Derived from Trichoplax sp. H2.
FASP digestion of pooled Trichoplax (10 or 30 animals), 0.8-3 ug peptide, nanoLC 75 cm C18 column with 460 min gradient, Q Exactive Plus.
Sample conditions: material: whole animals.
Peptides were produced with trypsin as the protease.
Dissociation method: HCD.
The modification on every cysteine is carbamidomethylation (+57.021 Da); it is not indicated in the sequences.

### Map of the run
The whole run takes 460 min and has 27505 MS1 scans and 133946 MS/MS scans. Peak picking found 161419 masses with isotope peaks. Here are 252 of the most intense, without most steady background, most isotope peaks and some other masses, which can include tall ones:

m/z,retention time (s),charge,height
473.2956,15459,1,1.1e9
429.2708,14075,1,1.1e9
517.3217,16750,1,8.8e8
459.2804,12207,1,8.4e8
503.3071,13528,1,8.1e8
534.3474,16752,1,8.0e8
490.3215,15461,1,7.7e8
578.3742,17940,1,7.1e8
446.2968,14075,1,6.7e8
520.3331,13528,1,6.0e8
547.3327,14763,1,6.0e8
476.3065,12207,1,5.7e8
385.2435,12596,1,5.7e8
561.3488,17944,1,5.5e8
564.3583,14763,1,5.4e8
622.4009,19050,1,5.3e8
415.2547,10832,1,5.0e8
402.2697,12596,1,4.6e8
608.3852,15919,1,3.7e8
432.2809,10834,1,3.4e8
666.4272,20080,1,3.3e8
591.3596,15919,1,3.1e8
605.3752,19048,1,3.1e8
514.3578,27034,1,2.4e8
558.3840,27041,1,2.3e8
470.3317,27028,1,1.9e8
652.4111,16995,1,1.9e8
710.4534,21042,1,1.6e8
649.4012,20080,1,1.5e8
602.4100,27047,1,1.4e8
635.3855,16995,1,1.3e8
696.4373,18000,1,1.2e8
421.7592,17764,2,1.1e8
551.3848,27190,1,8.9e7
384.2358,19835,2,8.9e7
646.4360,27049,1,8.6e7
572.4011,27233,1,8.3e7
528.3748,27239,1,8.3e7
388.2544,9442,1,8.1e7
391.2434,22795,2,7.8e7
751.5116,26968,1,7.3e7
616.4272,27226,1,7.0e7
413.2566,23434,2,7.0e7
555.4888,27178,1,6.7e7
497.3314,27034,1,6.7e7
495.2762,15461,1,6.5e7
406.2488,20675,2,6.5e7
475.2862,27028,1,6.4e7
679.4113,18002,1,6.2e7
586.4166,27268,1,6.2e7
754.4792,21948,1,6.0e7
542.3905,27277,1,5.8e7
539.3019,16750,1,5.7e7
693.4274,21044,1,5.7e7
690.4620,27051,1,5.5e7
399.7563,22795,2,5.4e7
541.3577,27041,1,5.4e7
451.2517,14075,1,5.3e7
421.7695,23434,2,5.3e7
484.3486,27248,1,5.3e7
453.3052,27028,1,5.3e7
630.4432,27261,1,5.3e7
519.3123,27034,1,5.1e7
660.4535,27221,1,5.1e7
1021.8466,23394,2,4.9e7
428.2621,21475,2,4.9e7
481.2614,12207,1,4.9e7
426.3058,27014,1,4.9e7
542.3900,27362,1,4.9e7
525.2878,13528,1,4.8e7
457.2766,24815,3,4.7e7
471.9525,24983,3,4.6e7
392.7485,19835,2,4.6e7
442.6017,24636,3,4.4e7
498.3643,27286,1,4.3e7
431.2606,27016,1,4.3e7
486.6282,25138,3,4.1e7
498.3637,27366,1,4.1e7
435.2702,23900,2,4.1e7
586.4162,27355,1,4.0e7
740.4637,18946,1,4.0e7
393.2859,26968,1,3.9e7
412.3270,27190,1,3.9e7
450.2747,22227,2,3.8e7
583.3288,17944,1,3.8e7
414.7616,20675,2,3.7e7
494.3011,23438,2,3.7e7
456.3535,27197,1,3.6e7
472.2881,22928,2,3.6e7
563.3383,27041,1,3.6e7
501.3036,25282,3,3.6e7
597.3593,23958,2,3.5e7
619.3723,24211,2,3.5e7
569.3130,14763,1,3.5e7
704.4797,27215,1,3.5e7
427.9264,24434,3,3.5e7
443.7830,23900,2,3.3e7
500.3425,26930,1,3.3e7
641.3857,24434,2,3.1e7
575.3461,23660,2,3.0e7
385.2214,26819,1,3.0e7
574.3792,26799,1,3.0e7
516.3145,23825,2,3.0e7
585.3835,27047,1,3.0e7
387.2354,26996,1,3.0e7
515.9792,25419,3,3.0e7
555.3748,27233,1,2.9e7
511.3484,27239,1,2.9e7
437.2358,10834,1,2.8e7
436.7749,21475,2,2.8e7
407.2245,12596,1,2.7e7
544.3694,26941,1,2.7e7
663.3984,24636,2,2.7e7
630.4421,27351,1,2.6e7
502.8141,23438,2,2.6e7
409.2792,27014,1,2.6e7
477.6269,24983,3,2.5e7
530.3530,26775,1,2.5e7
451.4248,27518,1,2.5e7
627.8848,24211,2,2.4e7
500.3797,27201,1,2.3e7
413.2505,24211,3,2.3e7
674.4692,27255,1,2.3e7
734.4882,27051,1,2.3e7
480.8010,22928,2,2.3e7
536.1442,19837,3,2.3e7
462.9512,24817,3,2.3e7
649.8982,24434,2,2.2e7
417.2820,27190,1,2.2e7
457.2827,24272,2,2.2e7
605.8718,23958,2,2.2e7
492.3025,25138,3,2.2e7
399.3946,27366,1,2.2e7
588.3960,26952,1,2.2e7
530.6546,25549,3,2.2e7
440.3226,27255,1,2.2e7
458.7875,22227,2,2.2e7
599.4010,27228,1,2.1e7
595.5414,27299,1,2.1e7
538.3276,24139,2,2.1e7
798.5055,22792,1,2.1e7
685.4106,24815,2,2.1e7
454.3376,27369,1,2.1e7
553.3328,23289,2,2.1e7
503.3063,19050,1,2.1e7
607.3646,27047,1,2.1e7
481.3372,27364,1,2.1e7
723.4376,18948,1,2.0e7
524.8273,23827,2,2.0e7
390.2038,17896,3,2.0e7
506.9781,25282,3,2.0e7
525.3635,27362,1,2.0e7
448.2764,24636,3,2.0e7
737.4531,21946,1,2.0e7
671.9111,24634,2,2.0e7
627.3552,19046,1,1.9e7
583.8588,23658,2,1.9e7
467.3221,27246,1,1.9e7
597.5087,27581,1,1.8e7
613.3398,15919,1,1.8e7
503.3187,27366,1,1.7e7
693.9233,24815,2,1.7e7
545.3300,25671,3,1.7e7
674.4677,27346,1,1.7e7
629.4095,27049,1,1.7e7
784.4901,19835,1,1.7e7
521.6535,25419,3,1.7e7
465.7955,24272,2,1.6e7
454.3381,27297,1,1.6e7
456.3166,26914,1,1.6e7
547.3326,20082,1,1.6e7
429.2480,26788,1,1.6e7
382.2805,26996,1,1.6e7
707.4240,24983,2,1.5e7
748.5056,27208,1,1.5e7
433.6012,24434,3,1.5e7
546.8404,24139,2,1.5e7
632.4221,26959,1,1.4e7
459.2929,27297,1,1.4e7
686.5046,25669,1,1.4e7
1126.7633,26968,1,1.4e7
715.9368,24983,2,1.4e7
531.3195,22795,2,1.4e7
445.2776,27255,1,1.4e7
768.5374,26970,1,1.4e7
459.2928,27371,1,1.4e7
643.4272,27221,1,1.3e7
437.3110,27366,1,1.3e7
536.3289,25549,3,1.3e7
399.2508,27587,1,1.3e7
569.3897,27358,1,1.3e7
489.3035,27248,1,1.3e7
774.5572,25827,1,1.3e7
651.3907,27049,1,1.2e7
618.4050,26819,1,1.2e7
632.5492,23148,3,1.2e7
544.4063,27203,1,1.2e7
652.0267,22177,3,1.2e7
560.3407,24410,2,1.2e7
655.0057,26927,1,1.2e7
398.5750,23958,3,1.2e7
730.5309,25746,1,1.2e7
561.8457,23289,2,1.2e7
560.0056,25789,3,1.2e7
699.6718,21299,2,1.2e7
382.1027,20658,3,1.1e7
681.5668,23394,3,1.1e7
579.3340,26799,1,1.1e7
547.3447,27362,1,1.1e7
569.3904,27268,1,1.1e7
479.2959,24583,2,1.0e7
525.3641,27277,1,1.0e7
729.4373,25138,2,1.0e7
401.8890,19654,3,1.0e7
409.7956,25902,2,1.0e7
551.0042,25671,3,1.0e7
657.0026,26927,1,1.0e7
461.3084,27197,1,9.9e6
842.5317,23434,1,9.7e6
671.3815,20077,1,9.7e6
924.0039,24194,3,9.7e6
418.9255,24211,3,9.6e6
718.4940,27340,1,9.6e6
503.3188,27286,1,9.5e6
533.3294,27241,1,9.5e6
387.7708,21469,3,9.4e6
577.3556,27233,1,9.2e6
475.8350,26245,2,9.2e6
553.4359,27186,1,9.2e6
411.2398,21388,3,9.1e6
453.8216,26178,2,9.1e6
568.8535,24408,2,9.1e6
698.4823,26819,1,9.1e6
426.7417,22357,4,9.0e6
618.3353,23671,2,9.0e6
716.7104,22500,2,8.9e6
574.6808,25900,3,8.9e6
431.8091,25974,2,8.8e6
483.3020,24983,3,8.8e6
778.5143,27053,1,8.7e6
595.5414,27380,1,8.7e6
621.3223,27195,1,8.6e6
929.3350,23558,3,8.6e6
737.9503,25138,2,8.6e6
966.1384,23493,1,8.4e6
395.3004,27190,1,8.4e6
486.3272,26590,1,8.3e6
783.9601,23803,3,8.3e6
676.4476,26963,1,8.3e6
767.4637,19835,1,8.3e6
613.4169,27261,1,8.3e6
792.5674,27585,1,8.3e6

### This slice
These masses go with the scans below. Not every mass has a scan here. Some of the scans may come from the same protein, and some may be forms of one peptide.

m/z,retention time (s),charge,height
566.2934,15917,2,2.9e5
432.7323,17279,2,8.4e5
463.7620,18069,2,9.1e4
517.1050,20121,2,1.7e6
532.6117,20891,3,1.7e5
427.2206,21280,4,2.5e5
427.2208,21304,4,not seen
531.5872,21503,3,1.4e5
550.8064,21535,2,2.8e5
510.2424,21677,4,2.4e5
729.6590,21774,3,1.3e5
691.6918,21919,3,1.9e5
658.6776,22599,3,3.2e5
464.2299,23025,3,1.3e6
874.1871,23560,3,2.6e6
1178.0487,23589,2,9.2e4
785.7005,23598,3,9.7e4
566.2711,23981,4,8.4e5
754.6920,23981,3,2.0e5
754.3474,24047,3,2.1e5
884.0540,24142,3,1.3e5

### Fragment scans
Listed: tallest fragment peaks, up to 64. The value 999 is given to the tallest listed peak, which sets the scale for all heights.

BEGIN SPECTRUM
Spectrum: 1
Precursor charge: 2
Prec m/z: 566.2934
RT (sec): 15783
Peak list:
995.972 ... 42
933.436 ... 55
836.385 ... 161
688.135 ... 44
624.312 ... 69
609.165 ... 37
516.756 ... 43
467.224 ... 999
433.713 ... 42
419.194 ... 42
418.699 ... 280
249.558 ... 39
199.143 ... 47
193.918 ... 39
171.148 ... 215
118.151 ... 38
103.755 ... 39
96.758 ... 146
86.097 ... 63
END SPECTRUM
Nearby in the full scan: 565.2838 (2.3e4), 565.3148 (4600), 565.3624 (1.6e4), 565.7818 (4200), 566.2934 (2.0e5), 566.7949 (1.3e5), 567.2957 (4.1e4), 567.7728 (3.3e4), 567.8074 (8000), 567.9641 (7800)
Identified fragments:
  624.312 y5
  836.385 y7 +PD
  418.699 y7++
  933.436 y8 +P
  467.224 y8++
  516.756 y9++ +V
  199.143 b2 +VV
  171.148 a2
Suggested sequence: VVPPDQSFSR (prob. 90%)
From: Calpain-3 (TRIADDRAFT_63582, B3RJS5, Trichoplax adhaerens)

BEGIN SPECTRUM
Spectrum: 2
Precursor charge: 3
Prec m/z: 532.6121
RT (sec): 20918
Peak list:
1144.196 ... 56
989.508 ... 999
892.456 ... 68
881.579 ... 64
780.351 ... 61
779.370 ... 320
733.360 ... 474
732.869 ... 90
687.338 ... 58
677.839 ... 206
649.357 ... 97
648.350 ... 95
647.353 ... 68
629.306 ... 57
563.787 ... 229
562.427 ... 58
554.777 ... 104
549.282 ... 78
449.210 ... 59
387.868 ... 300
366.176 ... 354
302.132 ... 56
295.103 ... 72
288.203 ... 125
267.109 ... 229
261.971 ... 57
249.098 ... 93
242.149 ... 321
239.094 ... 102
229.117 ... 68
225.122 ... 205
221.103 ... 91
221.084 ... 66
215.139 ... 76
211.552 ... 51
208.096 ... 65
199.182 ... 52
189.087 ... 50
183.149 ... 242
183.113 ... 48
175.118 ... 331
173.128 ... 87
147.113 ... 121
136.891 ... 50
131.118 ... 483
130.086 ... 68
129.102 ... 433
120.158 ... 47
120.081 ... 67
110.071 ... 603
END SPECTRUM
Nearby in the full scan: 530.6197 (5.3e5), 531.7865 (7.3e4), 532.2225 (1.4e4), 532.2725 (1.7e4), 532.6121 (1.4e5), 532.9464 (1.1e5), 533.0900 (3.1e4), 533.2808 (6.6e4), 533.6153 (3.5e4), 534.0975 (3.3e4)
Identified fragments:
  175.118 y1 +R
  549.282 y4 +CIT
  779.370 y6 +TE
  892.456 y7 +I
  989.508 y8 +P
  563.787 y9++ +H
  677.839 y11++ +VE
  242.149 b2 +LQ
  554.777 y9-H2O++
  732.869 y12-H2O++
  733.360 y12-NH3++
  225.122 b2-NH3
  687.338 b6-NH3
  215.139 IT internal
  229.117 VE internal
  249.098 EH-H2O internal
  267.109 EH internal
  366.176 VEH internal
  110.071 H immonium
Suggested sequence: LQVEHPITECITR (prob. 99%)
From: Propionyl-CoA carboxylase alpha chain, mitochondrial (TRIADDRAFT_49717, B3RM07, Trichoplax adhaerens)

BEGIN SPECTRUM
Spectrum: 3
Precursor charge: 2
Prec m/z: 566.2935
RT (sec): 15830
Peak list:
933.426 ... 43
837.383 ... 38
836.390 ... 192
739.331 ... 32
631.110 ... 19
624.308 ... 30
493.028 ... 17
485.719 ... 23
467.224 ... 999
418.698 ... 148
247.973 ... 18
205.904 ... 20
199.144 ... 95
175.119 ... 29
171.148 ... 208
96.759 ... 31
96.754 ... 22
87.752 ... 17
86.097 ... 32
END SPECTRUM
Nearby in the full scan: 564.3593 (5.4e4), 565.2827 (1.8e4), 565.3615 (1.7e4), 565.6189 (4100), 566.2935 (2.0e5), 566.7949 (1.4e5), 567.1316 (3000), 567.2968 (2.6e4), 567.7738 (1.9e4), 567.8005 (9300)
The same precursor as scan 1. Shared peaks include scan 1's b2, y5, y7, y7++ and y8++.
Identified fragments:
  175.119 y1 +R
  624.308 y5
  739.331 y6 +D
  836.390 y7 +P
  418.698 y7++
  467.224 y8++ +P
  199.144 b2 +VV
  171.148 a2
Suggested sequence: VVPPDQSFSR (prob. 99%)
From: Calpain-3 (TRIADDRAFT_63582, B3RJS5, Trichoplax adhaerens)

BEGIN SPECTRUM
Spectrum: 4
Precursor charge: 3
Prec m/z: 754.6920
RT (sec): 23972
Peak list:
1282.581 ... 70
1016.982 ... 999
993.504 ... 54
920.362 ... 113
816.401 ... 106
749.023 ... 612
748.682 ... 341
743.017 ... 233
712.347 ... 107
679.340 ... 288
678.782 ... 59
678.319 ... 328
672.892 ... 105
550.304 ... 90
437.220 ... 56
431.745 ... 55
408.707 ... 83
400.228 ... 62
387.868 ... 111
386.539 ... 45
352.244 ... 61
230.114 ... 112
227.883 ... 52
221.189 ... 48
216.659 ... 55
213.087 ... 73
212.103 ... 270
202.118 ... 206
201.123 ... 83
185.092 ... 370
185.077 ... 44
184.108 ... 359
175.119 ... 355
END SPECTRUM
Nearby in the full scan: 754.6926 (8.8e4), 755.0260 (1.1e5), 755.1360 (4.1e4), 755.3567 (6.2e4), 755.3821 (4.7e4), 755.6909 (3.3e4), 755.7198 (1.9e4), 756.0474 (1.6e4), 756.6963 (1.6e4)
Identified fragments:
  175.119 y1 +R
  437.220 y3 +FD
  550.304 y4 +I
  679.340 y5 +E
  816.401 y6 +H
  408.707 y6++
  1016.982 y16++
  678.319 y16+++
  230.114 b2 +QT
  212.103 b2-H2O
  213.087 b2-NH3
  1282.581 b11-NH3
  202.118 a2
  748.682 prec-H2O+++
  749.023 prec-NH3+++
Suggested sequence: QTPEEMRLENAFHEIFDR (prob. 90%)
From: Calpain-3 (TRIADDRAFT_63582, B3RJS5, Trichoplax adhaerens)

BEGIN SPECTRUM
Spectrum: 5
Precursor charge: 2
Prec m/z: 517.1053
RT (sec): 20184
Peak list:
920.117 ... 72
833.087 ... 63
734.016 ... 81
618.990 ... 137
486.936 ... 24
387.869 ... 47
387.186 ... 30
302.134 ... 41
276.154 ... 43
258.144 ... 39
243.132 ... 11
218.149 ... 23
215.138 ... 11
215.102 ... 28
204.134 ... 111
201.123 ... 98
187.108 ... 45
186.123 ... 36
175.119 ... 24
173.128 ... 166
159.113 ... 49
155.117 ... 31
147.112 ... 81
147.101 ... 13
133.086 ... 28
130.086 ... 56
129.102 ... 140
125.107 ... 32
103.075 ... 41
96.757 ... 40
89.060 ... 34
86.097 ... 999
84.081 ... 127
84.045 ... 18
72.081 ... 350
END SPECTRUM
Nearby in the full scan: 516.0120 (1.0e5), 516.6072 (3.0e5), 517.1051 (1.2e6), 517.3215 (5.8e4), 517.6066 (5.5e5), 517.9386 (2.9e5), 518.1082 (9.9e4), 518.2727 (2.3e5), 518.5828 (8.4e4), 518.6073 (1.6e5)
Identified fragments: nothing assigned
Suggested sequence: no reliable match

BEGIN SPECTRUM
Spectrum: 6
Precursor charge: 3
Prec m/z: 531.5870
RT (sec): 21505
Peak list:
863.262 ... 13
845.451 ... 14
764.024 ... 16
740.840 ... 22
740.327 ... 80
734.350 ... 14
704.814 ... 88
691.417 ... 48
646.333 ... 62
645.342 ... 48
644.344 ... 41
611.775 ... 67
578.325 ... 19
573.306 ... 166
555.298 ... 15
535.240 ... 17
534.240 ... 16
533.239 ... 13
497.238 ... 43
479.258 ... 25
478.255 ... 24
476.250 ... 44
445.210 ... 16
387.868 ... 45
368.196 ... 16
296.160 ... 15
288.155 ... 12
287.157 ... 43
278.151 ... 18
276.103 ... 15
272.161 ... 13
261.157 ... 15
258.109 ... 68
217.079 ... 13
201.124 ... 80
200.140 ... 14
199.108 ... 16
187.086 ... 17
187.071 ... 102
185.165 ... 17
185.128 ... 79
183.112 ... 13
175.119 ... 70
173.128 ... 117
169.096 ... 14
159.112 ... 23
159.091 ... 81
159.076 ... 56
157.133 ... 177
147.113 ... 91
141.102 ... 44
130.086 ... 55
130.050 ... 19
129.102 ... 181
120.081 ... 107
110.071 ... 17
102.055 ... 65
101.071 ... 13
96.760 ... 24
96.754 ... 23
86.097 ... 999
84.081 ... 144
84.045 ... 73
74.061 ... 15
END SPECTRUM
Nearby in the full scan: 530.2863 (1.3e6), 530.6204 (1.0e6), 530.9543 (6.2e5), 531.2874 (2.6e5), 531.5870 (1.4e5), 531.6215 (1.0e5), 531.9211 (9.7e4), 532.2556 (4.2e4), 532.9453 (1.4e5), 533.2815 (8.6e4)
Identified fragments:
  175.119 y1 +R
  368.196 y6++
  497.238 y8++ +EE
  611.775 y10++ +ND
  704.814 y11++ +W
  740.327 y12++ +A
  185.128 b2 +IA
  646.333 y5-H2O
  534.240 b9-H2O++
  157.133 a2
  159.076 EG-CO internal
  187.071 EG internal
  84.045 E-H2O immonium
  86.097 L/I immonium
  102.055 E immonium
  120.081 F immonium
  159.091 W immonium
Suggested sequence: IAWNDEEAREGFR (prob. 99%)
From: Propionyl-CoA carboxylase alpha chain, mitochondrial (TRIADDRAFT_49717, B3RM07, Trichoplax adhaerens)
Another precursor seems to contribute: M(+15.99)QKEIVSLAPPTMK, 3+, precursor 530.29. Ions: y1 147.113, b2 276.103, y2 278.151, y4 476.250, b4 533.239, y5 573.306, y6 644.344

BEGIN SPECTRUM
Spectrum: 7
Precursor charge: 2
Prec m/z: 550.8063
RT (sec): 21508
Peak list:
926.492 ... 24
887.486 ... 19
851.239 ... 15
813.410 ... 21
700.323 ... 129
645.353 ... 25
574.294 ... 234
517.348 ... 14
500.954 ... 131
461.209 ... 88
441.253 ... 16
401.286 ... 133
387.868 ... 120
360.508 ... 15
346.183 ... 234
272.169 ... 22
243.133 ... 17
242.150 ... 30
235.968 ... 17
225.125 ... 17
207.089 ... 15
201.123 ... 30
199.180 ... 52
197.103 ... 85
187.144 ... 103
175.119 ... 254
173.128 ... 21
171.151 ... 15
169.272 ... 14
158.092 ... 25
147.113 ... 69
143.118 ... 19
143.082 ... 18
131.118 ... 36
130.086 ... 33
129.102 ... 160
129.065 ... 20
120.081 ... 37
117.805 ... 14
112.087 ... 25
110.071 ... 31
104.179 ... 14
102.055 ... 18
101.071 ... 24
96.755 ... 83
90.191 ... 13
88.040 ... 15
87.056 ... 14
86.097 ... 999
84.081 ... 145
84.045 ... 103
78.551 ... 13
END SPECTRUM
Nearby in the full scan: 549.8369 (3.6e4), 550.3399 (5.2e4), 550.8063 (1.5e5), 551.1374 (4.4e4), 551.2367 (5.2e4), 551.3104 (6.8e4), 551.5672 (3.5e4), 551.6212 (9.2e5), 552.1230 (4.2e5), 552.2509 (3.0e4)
Identified fragments:
  175.119 y1 +R
  401.286 y3 +LI
  645.353 y5 +ED
  887.486 y7 +IE
  700.323 b6
  813.410 b7 +L
  926.492 b8 +I
  158.092 y1-NH3
  197.103 b2-NH3
  225.125 IE-H2O internal
  243.133 IE internal
  84.045 E-H2O immonium
  86.097 L/I immonium
  88.040 D immonium
  102.055 E immonium
  112.087 R-NH3 immonium
Suggested sequence: GRIEEDLIR (prob. 95%)
From: Calpain-3 (TRIADDRAFT_63582, B3RJS5, Trichoplax adhaerens)

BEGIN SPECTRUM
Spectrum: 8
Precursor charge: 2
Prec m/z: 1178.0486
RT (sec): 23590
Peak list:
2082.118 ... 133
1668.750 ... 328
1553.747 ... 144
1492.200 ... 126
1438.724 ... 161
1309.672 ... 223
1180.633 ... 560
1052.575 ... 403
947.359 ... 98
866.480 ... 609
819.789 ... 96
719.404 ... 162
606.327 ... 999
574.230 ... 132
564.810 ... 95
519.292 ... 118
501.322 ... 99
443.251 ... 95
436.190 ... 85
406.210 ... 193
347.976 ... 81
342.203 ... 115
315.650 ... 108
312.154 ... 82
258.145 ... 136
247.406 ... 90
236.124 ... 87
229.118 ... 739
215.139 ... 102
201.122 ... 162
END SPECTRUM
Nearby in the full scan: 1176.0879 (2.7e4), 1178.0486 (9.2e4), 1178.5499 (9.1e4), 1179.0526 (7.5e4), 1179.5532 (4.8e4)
Identified fragments:
  406.210 y3 +MQK
  519.292 y4 +L
  606.327 y5 +S
  719.404 y6 +I
  866.480 y7 +F
  1052.575 y9 +SV
  1180.633 y11 +GA
  1309.672 y12 +E
  1438.724 y13 +E
  1553.747 y14 +D
  1668.750 y15 +D
  229.118 b2 +VE
  342.203 b3 +I
  443.251 b4 +T
  258.145 y2-NH3
  201.122 a2
  215.139 IT internal
Suggested sequence: VEITDEDDEEGASVFISLMQK (prob. 99%)
From: Calpain-3 (TRIADDRAFT_63582, B3RJS5, Trichoplax adhaerens)

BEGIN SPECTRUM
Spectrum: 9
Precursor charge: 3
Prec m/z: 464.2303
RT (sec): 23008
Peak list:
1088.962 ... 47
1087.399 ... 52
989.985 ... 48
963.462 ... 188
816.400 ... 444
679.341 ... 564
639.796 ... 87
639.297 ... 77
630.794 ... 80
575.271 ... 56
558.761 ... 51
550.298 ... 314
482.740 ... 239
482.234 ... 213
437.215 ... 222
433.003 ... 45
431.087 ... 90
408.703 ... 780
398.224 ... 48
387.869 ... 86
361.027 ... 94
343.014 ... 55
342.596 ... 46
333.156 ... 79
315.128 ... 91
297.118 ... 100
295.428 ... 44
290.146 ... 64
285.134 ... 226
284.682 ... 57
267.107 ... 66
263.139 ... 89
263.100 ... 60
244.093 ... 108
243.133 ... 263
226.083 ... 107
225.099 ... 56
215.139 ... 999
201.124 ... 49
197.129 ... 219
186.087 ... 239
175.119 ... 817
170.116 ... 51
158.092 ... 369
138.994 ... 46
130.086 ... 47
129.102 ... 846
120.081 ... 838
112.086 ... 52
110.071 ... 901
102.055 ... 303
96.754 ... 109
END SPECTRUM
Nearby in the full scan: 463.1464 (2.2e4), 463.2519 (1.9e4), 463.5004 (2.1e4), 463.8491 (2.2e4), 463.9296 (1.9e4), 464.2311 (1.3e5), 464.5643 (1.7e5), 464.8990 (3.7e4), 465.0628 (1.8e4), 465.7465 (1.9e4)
Against scan 4, the neutral mass is about 871.39 Da lighter. Recurring here: scan 4's y1, y3, y4, y5, y6 and y6++.
Identified fragments:
  175.119 y1 +R
  290.146 y2 +D
  437.215 y3 +F
  550.298 y4 +I
  679.341 y5 +E
  816.400 y6 +H
  408.703 y6++
  963.462 y7 +F
  482.234 y7++
  639.297 y10++ +ENA
  243.133 b2 +LE
  158.092 y1-NH3
  630.794 y10-NH3++
  215.139 a2
  186.087 NA internal
  226.083 EN-H2O internal
  244.093 EN internal
  263.100 FD internal
  267.107 HE internal
  285.134 FH internal
  297.118 ENA-H2O internal
  315.128 ENA internal
  333.156 NAF internal
  102.055 E immonium
  110.071 H immonium
  112.086 R-NH3 immonium
  120.081 F immonium
  482.740 y7++ iso1
  639.796 y10++ iso1
Suggested sequence: LENAFHEIFDR (prob. 99%)
From: Calpain-3 (TRIADDRAFT_63582, B3RJS5, Trichoplax adhaerens)

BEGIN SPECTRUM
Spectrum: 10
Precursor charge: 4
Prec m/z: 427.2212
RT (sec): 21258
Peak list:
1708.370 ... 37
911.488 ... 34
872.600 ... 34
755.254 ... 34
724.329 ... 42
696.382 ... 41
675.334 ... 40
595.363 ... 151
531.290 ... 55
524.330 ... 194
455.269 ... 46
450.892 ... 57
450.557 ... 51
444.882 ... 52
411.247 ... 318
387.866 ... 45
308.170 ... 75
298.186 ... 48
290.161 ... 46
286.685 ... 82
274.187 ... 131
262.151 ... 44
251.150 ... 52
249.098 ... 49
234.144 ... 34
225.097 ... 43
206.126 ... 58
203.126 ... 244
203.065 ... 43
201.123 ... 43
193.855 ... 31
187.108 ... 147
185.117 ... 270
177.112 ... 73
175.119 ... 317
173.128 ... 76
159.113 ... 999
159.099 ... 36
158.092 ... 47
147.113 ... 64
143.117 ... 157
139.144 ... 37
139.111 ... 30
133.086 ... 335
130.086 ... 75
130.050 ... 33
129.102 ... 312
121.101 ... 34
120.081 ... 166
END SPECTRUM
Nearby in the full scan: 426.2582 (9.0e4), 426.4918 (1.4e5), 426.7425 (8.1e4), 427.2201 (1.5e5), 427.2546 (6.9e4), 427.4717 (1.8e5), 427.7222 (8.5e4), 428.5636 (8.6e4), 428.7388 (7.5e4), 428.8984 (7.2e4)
Identified fragments:
  175.119 y1 +R
  274.187 y2 +V
  411.247 y3 +H
  206.126 y3++
  524.330 y4 +L
  595.363 y5 +A
  298.186 y5++
  675.334 y12++
  450.557 y12+++
  187.108 b2 +SV
  158.092 y1-NH3
  159.113 a2
  203.065 SD internal
  225.097 HS internal
  251.150 LH internal
  308.170 AVH internal
  450.892 y12+++ iso1
Suggested sequence: SVAVHSDVDSNALHVR (prob. 90%)
From: Propionyl-CoA carboxylase alpha chain, mitochondrial (TRIADDRAFT_49717, B3RM07, Trichoplax adhaerens)

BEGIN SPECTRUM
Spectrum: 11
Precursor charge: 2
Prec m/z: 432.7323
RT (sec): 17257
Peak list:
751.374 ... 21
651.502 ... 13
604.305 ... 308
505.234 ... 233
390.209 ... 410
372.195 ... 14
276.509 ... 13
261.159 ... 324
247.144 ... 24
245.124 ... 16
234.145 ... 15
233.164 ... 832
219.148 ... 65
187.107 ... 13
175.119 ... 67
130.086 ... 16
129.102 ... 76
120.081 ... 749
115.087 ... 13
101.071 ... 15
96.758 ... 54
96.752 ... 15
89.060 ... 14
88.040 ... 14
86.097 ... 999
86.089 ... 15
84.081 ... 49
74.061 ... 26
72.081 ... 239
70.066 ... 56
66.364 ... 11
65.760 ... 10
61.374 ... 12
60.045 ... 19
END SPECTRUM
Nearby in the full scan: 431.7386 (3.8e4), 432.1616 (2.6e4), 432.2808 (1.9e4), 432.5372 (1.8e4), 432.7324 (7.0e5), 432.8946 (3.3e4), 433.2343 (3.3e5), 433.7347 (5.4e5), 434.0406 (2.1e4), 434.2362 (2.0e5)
Identified fragments:
  175.119 y1 +R
  390.209 y4 +GAS
  505.234 y5 +D
  604.305 y6 +V
  751.374 y7 +F
  261.159 b2 +LF
  245.124 y2-NH3
  372.195 y4-H2O
  233.164 a2
  219.148 FV-CO internal
  247.144 FV internal
  60.045 S immonium
  72.081 V immonium
  86.097 L/I immonium
  88.040 D immonium
  120.081 F immonium
Suggested sequence: LFVDGASR (prob. 90%)
From: Calpain-3 (TRIADDRAFT_63582, B3RJS5, Trichoplax adhaerens)

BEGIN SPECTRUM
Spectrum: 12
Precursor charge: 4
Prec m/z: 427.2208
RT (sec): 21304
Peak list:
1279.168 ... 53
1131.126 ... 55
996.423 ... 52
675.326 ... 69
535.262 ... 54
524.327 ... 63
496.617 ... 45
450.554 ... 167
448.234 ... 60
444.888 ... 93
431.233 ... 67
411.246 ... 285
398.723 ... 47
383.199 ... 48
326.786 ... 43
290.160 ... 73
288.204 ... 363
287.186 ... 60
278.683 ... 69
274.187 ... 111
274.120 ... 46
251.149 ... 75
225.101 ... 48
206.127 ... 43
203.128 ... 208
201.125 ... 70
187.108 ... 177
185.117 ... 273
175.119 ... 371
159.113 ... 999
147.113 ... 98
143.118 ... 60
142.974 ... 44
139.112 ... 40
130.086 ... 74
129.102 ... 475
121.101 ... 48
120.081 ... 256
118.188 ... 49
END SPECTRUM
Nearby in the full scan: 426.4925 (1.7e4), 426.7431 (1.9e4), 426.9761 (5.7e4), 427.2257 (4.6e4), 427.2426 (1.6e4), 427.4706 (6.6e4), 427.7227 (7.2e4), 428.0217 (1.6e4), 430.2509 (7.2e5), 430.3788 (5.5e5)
The same precursor as scan 10. Shared peaks include scan 10's b2, y1, y2, y3, y3++, y4, y12++ and y12+++.
Identified fragments:
  175.119 y1 +R
  274.187 y2 +V
  411.246 y3 +H
  206.127 y3++
  524.327 y4 +L
  398.723 y7++ +SNA
  675.326 y12++
  450.554 y12+++
  187.108 b2 +SV
  159.113 a2
  251.149 LH internal
Suggested sequence: SVAVHSDVDSNALHVR (prob. 90%)
From: Propionyl-CoA carboxylase alpha chain, mitochondrial (TRIADDRAFT_49717, B3RM07, Trichoplax adhaerens)

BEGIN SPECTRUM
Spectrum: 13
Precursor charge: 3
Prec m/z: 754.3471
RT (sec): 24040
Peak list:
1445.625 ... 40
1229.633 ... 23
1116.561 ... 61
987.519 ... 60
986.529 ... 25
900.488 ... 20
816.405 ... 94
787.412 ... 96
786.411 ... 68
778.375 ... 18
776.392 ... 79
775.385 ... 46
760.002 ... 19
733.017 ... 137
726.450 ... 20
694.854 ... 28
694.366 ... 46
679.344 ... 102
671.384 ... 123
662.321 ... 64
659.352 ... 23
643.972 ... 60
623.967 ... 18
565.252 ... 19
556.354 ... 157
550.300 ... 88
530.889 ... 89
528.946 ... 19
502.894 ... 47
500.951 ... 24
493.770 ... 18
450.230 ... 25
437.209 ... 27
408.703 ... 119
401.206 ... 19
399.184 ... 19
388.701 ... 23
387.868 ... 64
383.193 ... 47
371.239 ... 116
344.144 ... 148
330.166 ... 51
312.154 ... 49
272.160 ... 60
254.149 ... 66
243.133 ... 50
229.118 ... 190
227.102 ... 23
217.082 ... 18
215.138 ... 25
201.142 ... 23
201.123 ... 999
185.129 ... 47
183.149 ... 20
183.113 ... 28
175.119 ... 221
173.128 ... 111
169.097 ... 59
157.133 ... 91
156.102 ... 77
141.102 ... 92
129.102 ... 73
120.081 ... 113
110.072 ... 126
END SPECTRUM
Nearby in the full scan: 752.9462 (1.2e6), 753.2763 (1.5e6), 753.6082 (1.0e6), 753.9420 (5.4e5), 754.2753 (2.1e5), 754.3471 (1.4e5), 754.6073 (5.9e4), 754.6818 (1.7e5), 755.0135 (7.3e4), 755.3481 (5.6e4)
Against scan 4, the neutral mass is about 1.03 Da lighter. Shared peaks include scan 4's y1, y3, y4, y5, y6 and y6++.
Identified fragments:
  175.119 y1 +R
  437.209 y3 +FD
  550.300 y4 +I
  679.344 y5 +E
  816.405 y6 +H
  408.703 y6++
  1445.625 b12
  662.321 y5-NH3
  733.017 prec-CH4SO+++
  110.072 H immonium
  120.081 F immonium
Suggested sequence: (-17.03)-QTPEEM(+15.99)RLENAFHEIFDR (prob. 90%)
From: Calpain-3 (TRIADDRAFT_63582, B3RJS5, Trichoplax adhaerens)

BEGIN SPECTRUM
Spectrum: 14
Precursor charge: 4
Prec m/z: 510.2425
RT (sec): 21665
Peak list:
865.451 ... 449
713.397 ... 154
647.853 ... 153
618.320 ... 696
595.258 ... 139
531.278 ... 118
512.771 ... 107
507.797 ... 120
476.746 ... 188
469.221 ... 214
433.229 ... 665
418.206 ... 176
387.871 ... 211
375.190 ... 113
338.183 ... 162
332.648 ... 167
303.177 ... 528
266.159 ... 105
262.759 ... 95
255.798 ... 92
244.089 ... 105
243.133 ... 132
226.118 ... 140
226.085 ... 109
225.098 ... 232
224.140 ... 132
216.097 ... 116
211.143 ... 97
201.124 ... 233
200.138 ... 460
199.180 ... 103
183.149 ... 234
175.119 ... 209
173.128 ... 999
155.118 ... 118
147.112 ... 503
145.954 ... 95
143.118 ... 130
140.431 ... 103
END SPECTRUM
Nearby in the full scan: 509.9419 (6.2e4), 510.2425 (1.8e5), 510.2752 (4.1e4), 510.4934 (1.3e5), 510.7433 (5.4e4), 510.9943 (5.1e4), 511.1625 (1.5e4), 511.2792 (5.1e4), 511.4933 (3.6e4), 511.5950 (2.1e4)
Identified fragments:
  147.112 y1 +K
  865.451 y7
  433.229 y7++
  476.746 y8++ +S
  225.098 b2 +HS
  338.183 b3 +L
  469.221 b4 +M
  266.159 y2-H2O
Suggested sequence: HSLMGCSIEASPNQIEHK (prob. 90%)
From: Calpain-3 (TRIADDRAFT_63582, B3RJS5, Trichoplax adhaerens)

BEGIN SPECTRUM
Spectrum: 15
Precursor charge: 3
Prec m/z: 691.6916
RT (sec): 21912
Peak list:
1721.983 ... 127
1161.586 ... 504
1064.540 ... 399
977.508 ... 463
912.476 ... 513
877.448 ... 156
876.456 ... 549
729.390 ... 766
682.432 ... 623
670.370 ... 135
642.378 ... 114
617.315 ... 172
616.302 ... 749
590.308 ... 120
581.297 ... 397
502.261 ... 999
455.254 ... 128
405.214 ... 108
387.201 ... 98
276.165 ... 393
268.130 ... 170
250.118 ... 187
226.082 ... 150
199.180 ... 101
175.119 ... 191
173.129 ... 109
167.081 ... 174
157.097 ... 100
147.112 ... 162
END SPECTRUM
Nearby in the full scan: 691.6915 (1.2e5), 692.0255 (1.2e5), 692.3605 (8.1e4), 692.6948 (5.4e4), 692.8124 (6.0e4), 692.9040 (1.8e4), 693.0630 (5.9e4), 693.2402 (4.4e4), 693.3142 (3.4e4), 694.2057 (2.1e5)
Identified fragments:
  175.119 y1 +R
  276.165 y2 +T
  405.214 y3 +E
  502.261 y4 +P
  616.302 y5 +N
  729.390 y6 +L
  876.456 y7 +F
  977.508 y8 +T
  1064.540 y9 +S
  1161.586 y10 +P
  581.297 y10++
  912.476 b8
  387.201 y3-H2O
  226.082 b2-NH3
  590.308 b11-H2O++
Suggested sequence: NQKVIEEAPSTFLNPETR (prob. 99%)
From: Propionyl-CoA carboxylase alpha chain, mitochondrial (TRIADDRAFT_49717, B3RM07, Trichoplax adhaerens)

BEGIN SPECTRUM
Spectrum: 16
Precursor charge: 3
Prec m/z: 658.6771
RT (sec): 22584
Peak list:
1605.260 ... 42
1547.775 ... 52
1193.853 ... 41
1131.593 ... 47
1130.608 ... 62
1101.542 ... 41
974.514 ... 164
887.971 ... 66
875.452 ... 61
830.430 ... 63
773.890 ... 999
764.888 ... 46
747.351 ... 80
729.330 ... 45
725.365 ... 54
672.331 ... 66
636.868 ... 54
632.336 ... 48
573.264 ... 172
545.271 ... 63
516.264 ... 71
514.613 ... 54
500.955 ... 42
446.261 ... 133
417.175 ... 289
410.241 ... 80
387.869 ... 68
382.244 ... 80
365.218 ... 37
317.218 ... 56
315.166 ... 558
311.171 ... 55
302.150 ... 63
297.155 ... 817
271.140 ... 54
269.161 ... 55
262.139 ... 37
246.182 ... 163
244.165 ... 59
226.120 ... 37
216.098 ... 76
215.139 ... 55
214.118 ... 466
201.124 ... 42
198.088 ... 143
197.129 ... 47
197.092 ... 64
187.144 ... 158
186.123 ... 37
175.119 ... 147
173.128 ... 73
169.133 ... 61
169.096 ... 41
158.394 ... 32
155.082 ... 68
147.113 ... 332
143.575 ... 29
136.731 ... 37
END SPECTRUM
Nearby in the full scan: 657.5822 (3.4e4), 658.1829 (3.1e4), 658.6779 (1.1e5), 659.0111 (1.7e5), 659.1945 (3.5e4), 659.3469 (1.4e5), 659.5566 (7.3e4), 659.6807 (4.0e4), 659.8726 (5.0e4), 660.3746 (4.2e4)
Identified fragments:
  147.113 y1 +K
  246.182 y2 +V
  317.218 y3 +A
  446.261 y4 +E
  747.351 y7 +DAD
  875.452 y8 +K
  974.514 y9 +V
  1130.608 y11 +GV
  725.365 y14++ +GFD
  773.890 y15++ +P
  830.430 y16++ +I
  214.118 b2 +VN
  315.166 b3 +T
  764.888 b15++
  197.092 b2-NH3
  297.155 b3-H2O
  410.241 b4-H2O
  186.123 a2
  155.082 PG internal
  187.144 TI-CO internal
  197.129 TI-H2O internal
  198.088 NT-H2O internal
  215.139 TI internal
  216.098 NT internal
  302.150 PGF internal
  417.175 PGFD internal
  573.264 PGFDGV internal
Suggested sequence: VNTIPGFDGVVKDADEAVK (prob. 99%)
From: Propionyl-CoA carboxylase alpha chain, mitochondrial (TRIADDRAFT_49717, B3RM07, Trichoplax adhaerens)

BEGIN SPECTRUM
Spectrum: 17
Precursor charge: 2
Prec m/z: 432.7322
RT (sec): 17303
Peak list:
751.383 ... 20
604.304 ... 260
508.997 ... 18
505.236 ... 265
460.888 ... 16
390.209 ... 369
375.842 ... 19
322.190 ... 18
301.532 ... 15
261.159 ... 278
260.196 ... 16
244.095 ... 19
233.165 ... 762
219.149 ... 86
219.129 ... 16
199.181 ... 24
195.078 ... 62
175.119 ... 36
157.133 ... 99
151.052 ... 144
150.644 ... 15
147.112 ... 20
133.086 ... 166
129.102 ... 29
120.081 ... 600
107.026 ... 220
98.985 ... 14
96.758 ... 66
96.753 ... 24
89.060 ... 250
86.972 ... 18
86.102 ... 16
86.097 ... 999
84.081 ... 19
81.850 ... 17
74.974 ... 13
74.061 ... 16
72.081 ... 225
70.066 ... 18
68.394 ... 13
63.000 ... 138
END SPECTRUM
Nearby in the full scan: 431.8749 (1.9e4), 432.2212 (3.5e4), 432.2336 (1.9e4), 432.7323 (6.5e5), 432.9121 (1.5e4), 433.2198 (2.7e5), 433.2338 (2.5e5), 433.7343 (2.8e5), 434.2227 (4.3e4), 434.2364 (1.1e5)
Same precursor as scan 11. The peaks in common include that scan's b2, y1, y4, y5 and y6.
Identified fragments:
  175.119 y1 +R
  390.209 y4 +GAS
  505.236 y5 +D
  604.304 y6 +V
  261.159 b2 +LF
  233.165 a2
  244.095 DGA internal
  72.081 V immonium
  86.097 L/I immonium
  120.081 F immonium
Suggested sequence: LFVDGASR (prob. 80%)
From: Calpain-3 (TRIADDRAFT_63582, B3RJS5, Trichoplax adhaerens), if the peptide is right

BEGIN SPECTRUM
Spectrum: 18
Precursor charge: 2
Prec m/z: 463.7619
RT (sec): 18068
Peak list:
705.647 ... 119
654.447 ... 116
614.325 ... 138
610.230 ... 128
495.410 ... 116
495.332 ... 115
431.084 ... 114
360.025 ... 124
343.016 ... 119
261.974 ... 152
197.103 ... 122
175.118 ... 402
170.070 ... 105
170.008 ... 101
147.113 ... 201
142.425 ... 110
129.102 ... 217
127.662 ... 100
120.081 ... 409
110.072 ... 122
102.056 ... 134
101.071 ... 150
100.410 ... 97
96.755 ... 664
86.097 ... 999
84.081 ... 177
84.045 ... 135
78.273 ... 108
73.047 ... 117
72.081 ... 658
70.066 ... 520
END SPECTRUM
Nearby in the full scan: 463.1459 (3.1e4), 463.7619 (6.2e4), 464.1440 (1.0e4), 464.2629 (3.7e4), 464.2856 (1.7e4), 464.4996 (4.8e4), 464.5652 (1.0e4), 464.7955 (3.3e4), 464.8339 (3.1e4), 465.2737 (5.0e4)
Identified fragments: nothing assigned
Suggested sequence: unidentified

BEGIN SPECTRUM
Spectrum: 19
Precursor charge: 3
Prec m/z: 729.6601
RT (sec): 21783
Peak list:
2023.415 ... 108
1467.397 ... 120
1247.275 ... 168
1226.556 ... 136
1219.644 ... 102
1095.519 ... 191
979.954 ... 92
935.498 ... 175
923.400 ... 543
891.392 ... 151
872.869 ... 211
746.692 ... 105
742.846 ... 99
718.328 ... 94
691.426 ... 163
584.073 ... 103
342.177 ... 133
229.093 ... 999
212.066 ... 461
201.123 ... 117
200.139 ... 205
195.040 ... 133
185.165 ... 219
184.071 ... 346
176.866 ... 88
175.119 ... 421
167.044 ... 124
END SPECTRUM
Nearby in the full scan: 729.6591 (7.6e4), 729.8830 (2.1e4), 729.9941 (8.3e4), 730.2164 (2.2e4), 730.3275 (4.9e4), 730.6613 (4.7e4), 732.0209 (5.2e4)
Identified fragments:
  175.119 y1 +R
  691.426 y5
  935.498 y7 +ED
  1095.519 y8 +C
  1226.556 y9 +M
  872.869 y13++
  923.400 y14++ +T
  979.954 y15++ +I
  229.093 b2 +NN
  342.177 b3 +I
  212.066 b2-NH3
Suggested sequence: NNITTCQEMCEDLFQKR (prob. 99%)
From: Aminotransferase class I/classII large domain-containing protein (TRIADDRAFT_60600, B3S8N3, Trichoplax adhaerens)

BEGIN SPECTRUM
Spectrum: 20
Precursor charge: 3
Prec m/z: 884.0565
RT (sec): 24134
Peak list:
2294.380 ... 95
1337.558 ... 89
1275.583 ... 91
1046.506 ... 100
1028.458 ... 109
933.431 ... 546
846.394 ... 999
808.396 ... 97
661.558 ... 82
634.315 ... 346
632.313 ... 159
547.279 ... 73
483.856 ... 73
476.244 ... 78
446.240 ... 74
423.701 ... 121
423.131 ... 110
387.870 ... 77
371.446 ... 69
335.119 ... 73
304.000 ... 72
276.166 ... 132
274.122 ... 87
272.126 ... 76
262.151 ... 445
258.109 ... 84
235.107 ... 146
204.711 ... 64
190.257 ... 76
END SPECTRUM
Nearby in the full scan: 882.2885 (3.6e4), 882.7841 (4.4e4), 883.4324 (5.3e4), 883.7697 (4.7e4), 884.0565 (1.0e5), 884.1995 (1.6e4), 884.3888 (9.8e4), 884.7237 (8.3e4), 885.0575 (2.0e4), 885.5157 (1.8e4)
Identified fragments:
  262.151 y2 +SR
  476.244 y4 +VD
  547.279 y5 +A
  634.315 y6 +S
  846.394 y8 +PD
  423.701 y8++
  933.431 y9 +S
  1046.506 y10 +L
  423.131 b3 +DFC
  235.107 a2
  274.122 IC internal
Suggested sequence: DFCAEFSTLEICMLSPDSAVDSR (prob. 90%)
From: Calpain-3 (TRIADDRAFT_63582, B3RJS5, Trichoplax adhaerens)

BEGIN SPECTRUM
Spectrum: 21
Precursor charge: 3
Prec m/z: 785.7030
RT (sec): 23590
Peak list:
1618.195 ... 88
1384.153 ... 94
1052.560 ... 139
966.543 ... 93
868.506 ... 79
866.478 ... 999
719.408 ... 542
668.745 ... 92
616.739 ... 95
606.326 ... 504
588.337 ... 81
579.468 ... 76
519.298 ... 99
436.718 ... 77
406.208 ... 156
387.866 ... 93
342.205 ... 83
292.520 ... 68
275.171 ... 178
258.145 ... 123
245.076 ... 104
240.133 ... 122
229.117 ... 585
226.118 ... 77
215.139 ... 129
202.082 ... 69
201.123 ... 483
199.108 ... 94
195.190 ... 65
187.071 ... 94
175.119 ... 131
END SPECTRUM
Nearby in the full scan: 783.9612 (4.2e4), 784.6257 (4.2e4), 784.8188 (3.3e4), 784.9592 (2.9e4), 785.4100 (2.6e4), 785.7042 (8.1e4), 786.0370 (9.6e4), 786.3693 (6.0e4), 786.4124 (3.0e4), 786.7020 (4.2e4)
Same neutral mass as scan 8, at another charge and at about the same time. The peaks in common include that scan's b2, b3, y3, y4, y5, y6 and y7.
Identified fragments:
  275.171 y2 +QK
  406.208 y3 +M
  519.298 y4 +L
  606.326 y5 +S
  719.408 y6 +I
  866.478 y7 +F
  229.117 b2 +VE
  342.205 b3 +I
  258.145 y2-NH3
  201.123 a2
  187.071 EG internal
  215.139 IT internal
  245.076 DE internal
Suggested sequence: VEITDEDDEEGASVFISLMQK (prob. 90%)
From: Calpain-3 (TRIADDRAFT_63582, B3RJS5, Trichoplax adhaerens)

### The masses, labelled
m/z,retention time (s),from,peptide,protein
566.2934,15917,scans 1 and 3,VVPPDQSFSR,Calpain-3 (B3RJS5)
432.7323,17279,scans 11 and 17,LFVDGASR,Calpain-3 (B3RJS5)
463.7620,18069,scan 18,unassigned,-
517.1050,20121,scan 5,unassigned,-
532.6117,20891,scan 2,LQVEHPITECITR,"Propionyl-CoA carboxylase alpha chain, mitochondrial (B3RM07)"
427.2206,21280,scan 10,SVAVHSDVDSNALHVR,"Propionyl-CoA carboxylase alpha chain, mitochondrial (B3RM07)"
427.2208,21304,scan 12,SVAVHSDVDSNALHVR,"Propionyl-CoA carboxylase alpha chain, mitochondrial (B3RM07)"
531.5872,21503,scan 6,IAWNDEEAREGFR,"Propionyl-CoA carboxylase alpha chain, mitochondrial (B3RM07)"
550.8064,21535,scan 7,GRIEEDLIR,Calpain-3 (B3RJS5)
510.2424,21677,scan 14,HSLMGCSIEASPNQIEHK,Calpain-3 (B3RJS5)
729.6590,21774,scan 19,NNITTCQEMCEDLFQKR,Aminotransferase class I/classII large domain-containing protein (B3S8N3)
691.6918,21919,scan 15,NQKVIEEAPSTFLNPETR,"Propionyl-CoA carboxylase alpha chain, mitochondrial (B3RM07)"
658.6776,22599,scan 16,VNTIPGFDGVVKDADEAVK,"Propionyl-CoA carboxylase alpha chain, mitochondrial (B3RM07)"
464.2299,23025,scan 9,LENAFHEIFDR,Calpain-3 (B3RJS5)
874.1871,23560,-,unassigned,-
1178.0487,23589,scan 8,VEITDEDDEEGASVFISLMQK,Calpain-3 (B3RJS5)
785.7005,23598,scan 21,VEITDEDDEEGASVFISLMQK,Calpain-3 (B3RJS5)
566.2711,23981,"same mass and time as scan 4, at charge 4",QTPEEMRLENAFHEIFDR,Calpain-3 (B3RJS5)
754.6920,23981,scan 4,QTPEEMRLENAFHEIFDR,Calpain-3 (B3RJS5)
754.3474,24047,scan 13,(-17.03)-QTPEEM(+15.99)RLENAFHEIFDR,Calpain-3 (B3RJS5)
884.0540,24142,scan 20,DFCAEFSTLEICMLSPDSAVDSR,Calpain-3 (B3RJS5)

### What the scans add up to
- Scans 1, 3, 4, 7, 8, 9, 11, 13, 14, 20 and 21: 8 peptides of Calpain-3 (TRIADDRAFT_63582, B3RJS5, Trichoplax adhaerens). These scans cover residues 66-73, 103-112, 214-231, 254-262, 311-333, 372-392 and 505-522 of its 692 residues. Scan 17 may belong here too.
- Scans 2, 6, 10, 12, 15 and 16: 5 peptides of Propionyl-CoA carboxylase alpha chain, mitochondrial (TRIADDRAFT_49717, B3RM07, Trichoplax adhaerens). These scans cover residues 55-70, 155-173, 197-209, 262-279 and 320-332 of its 693 residues.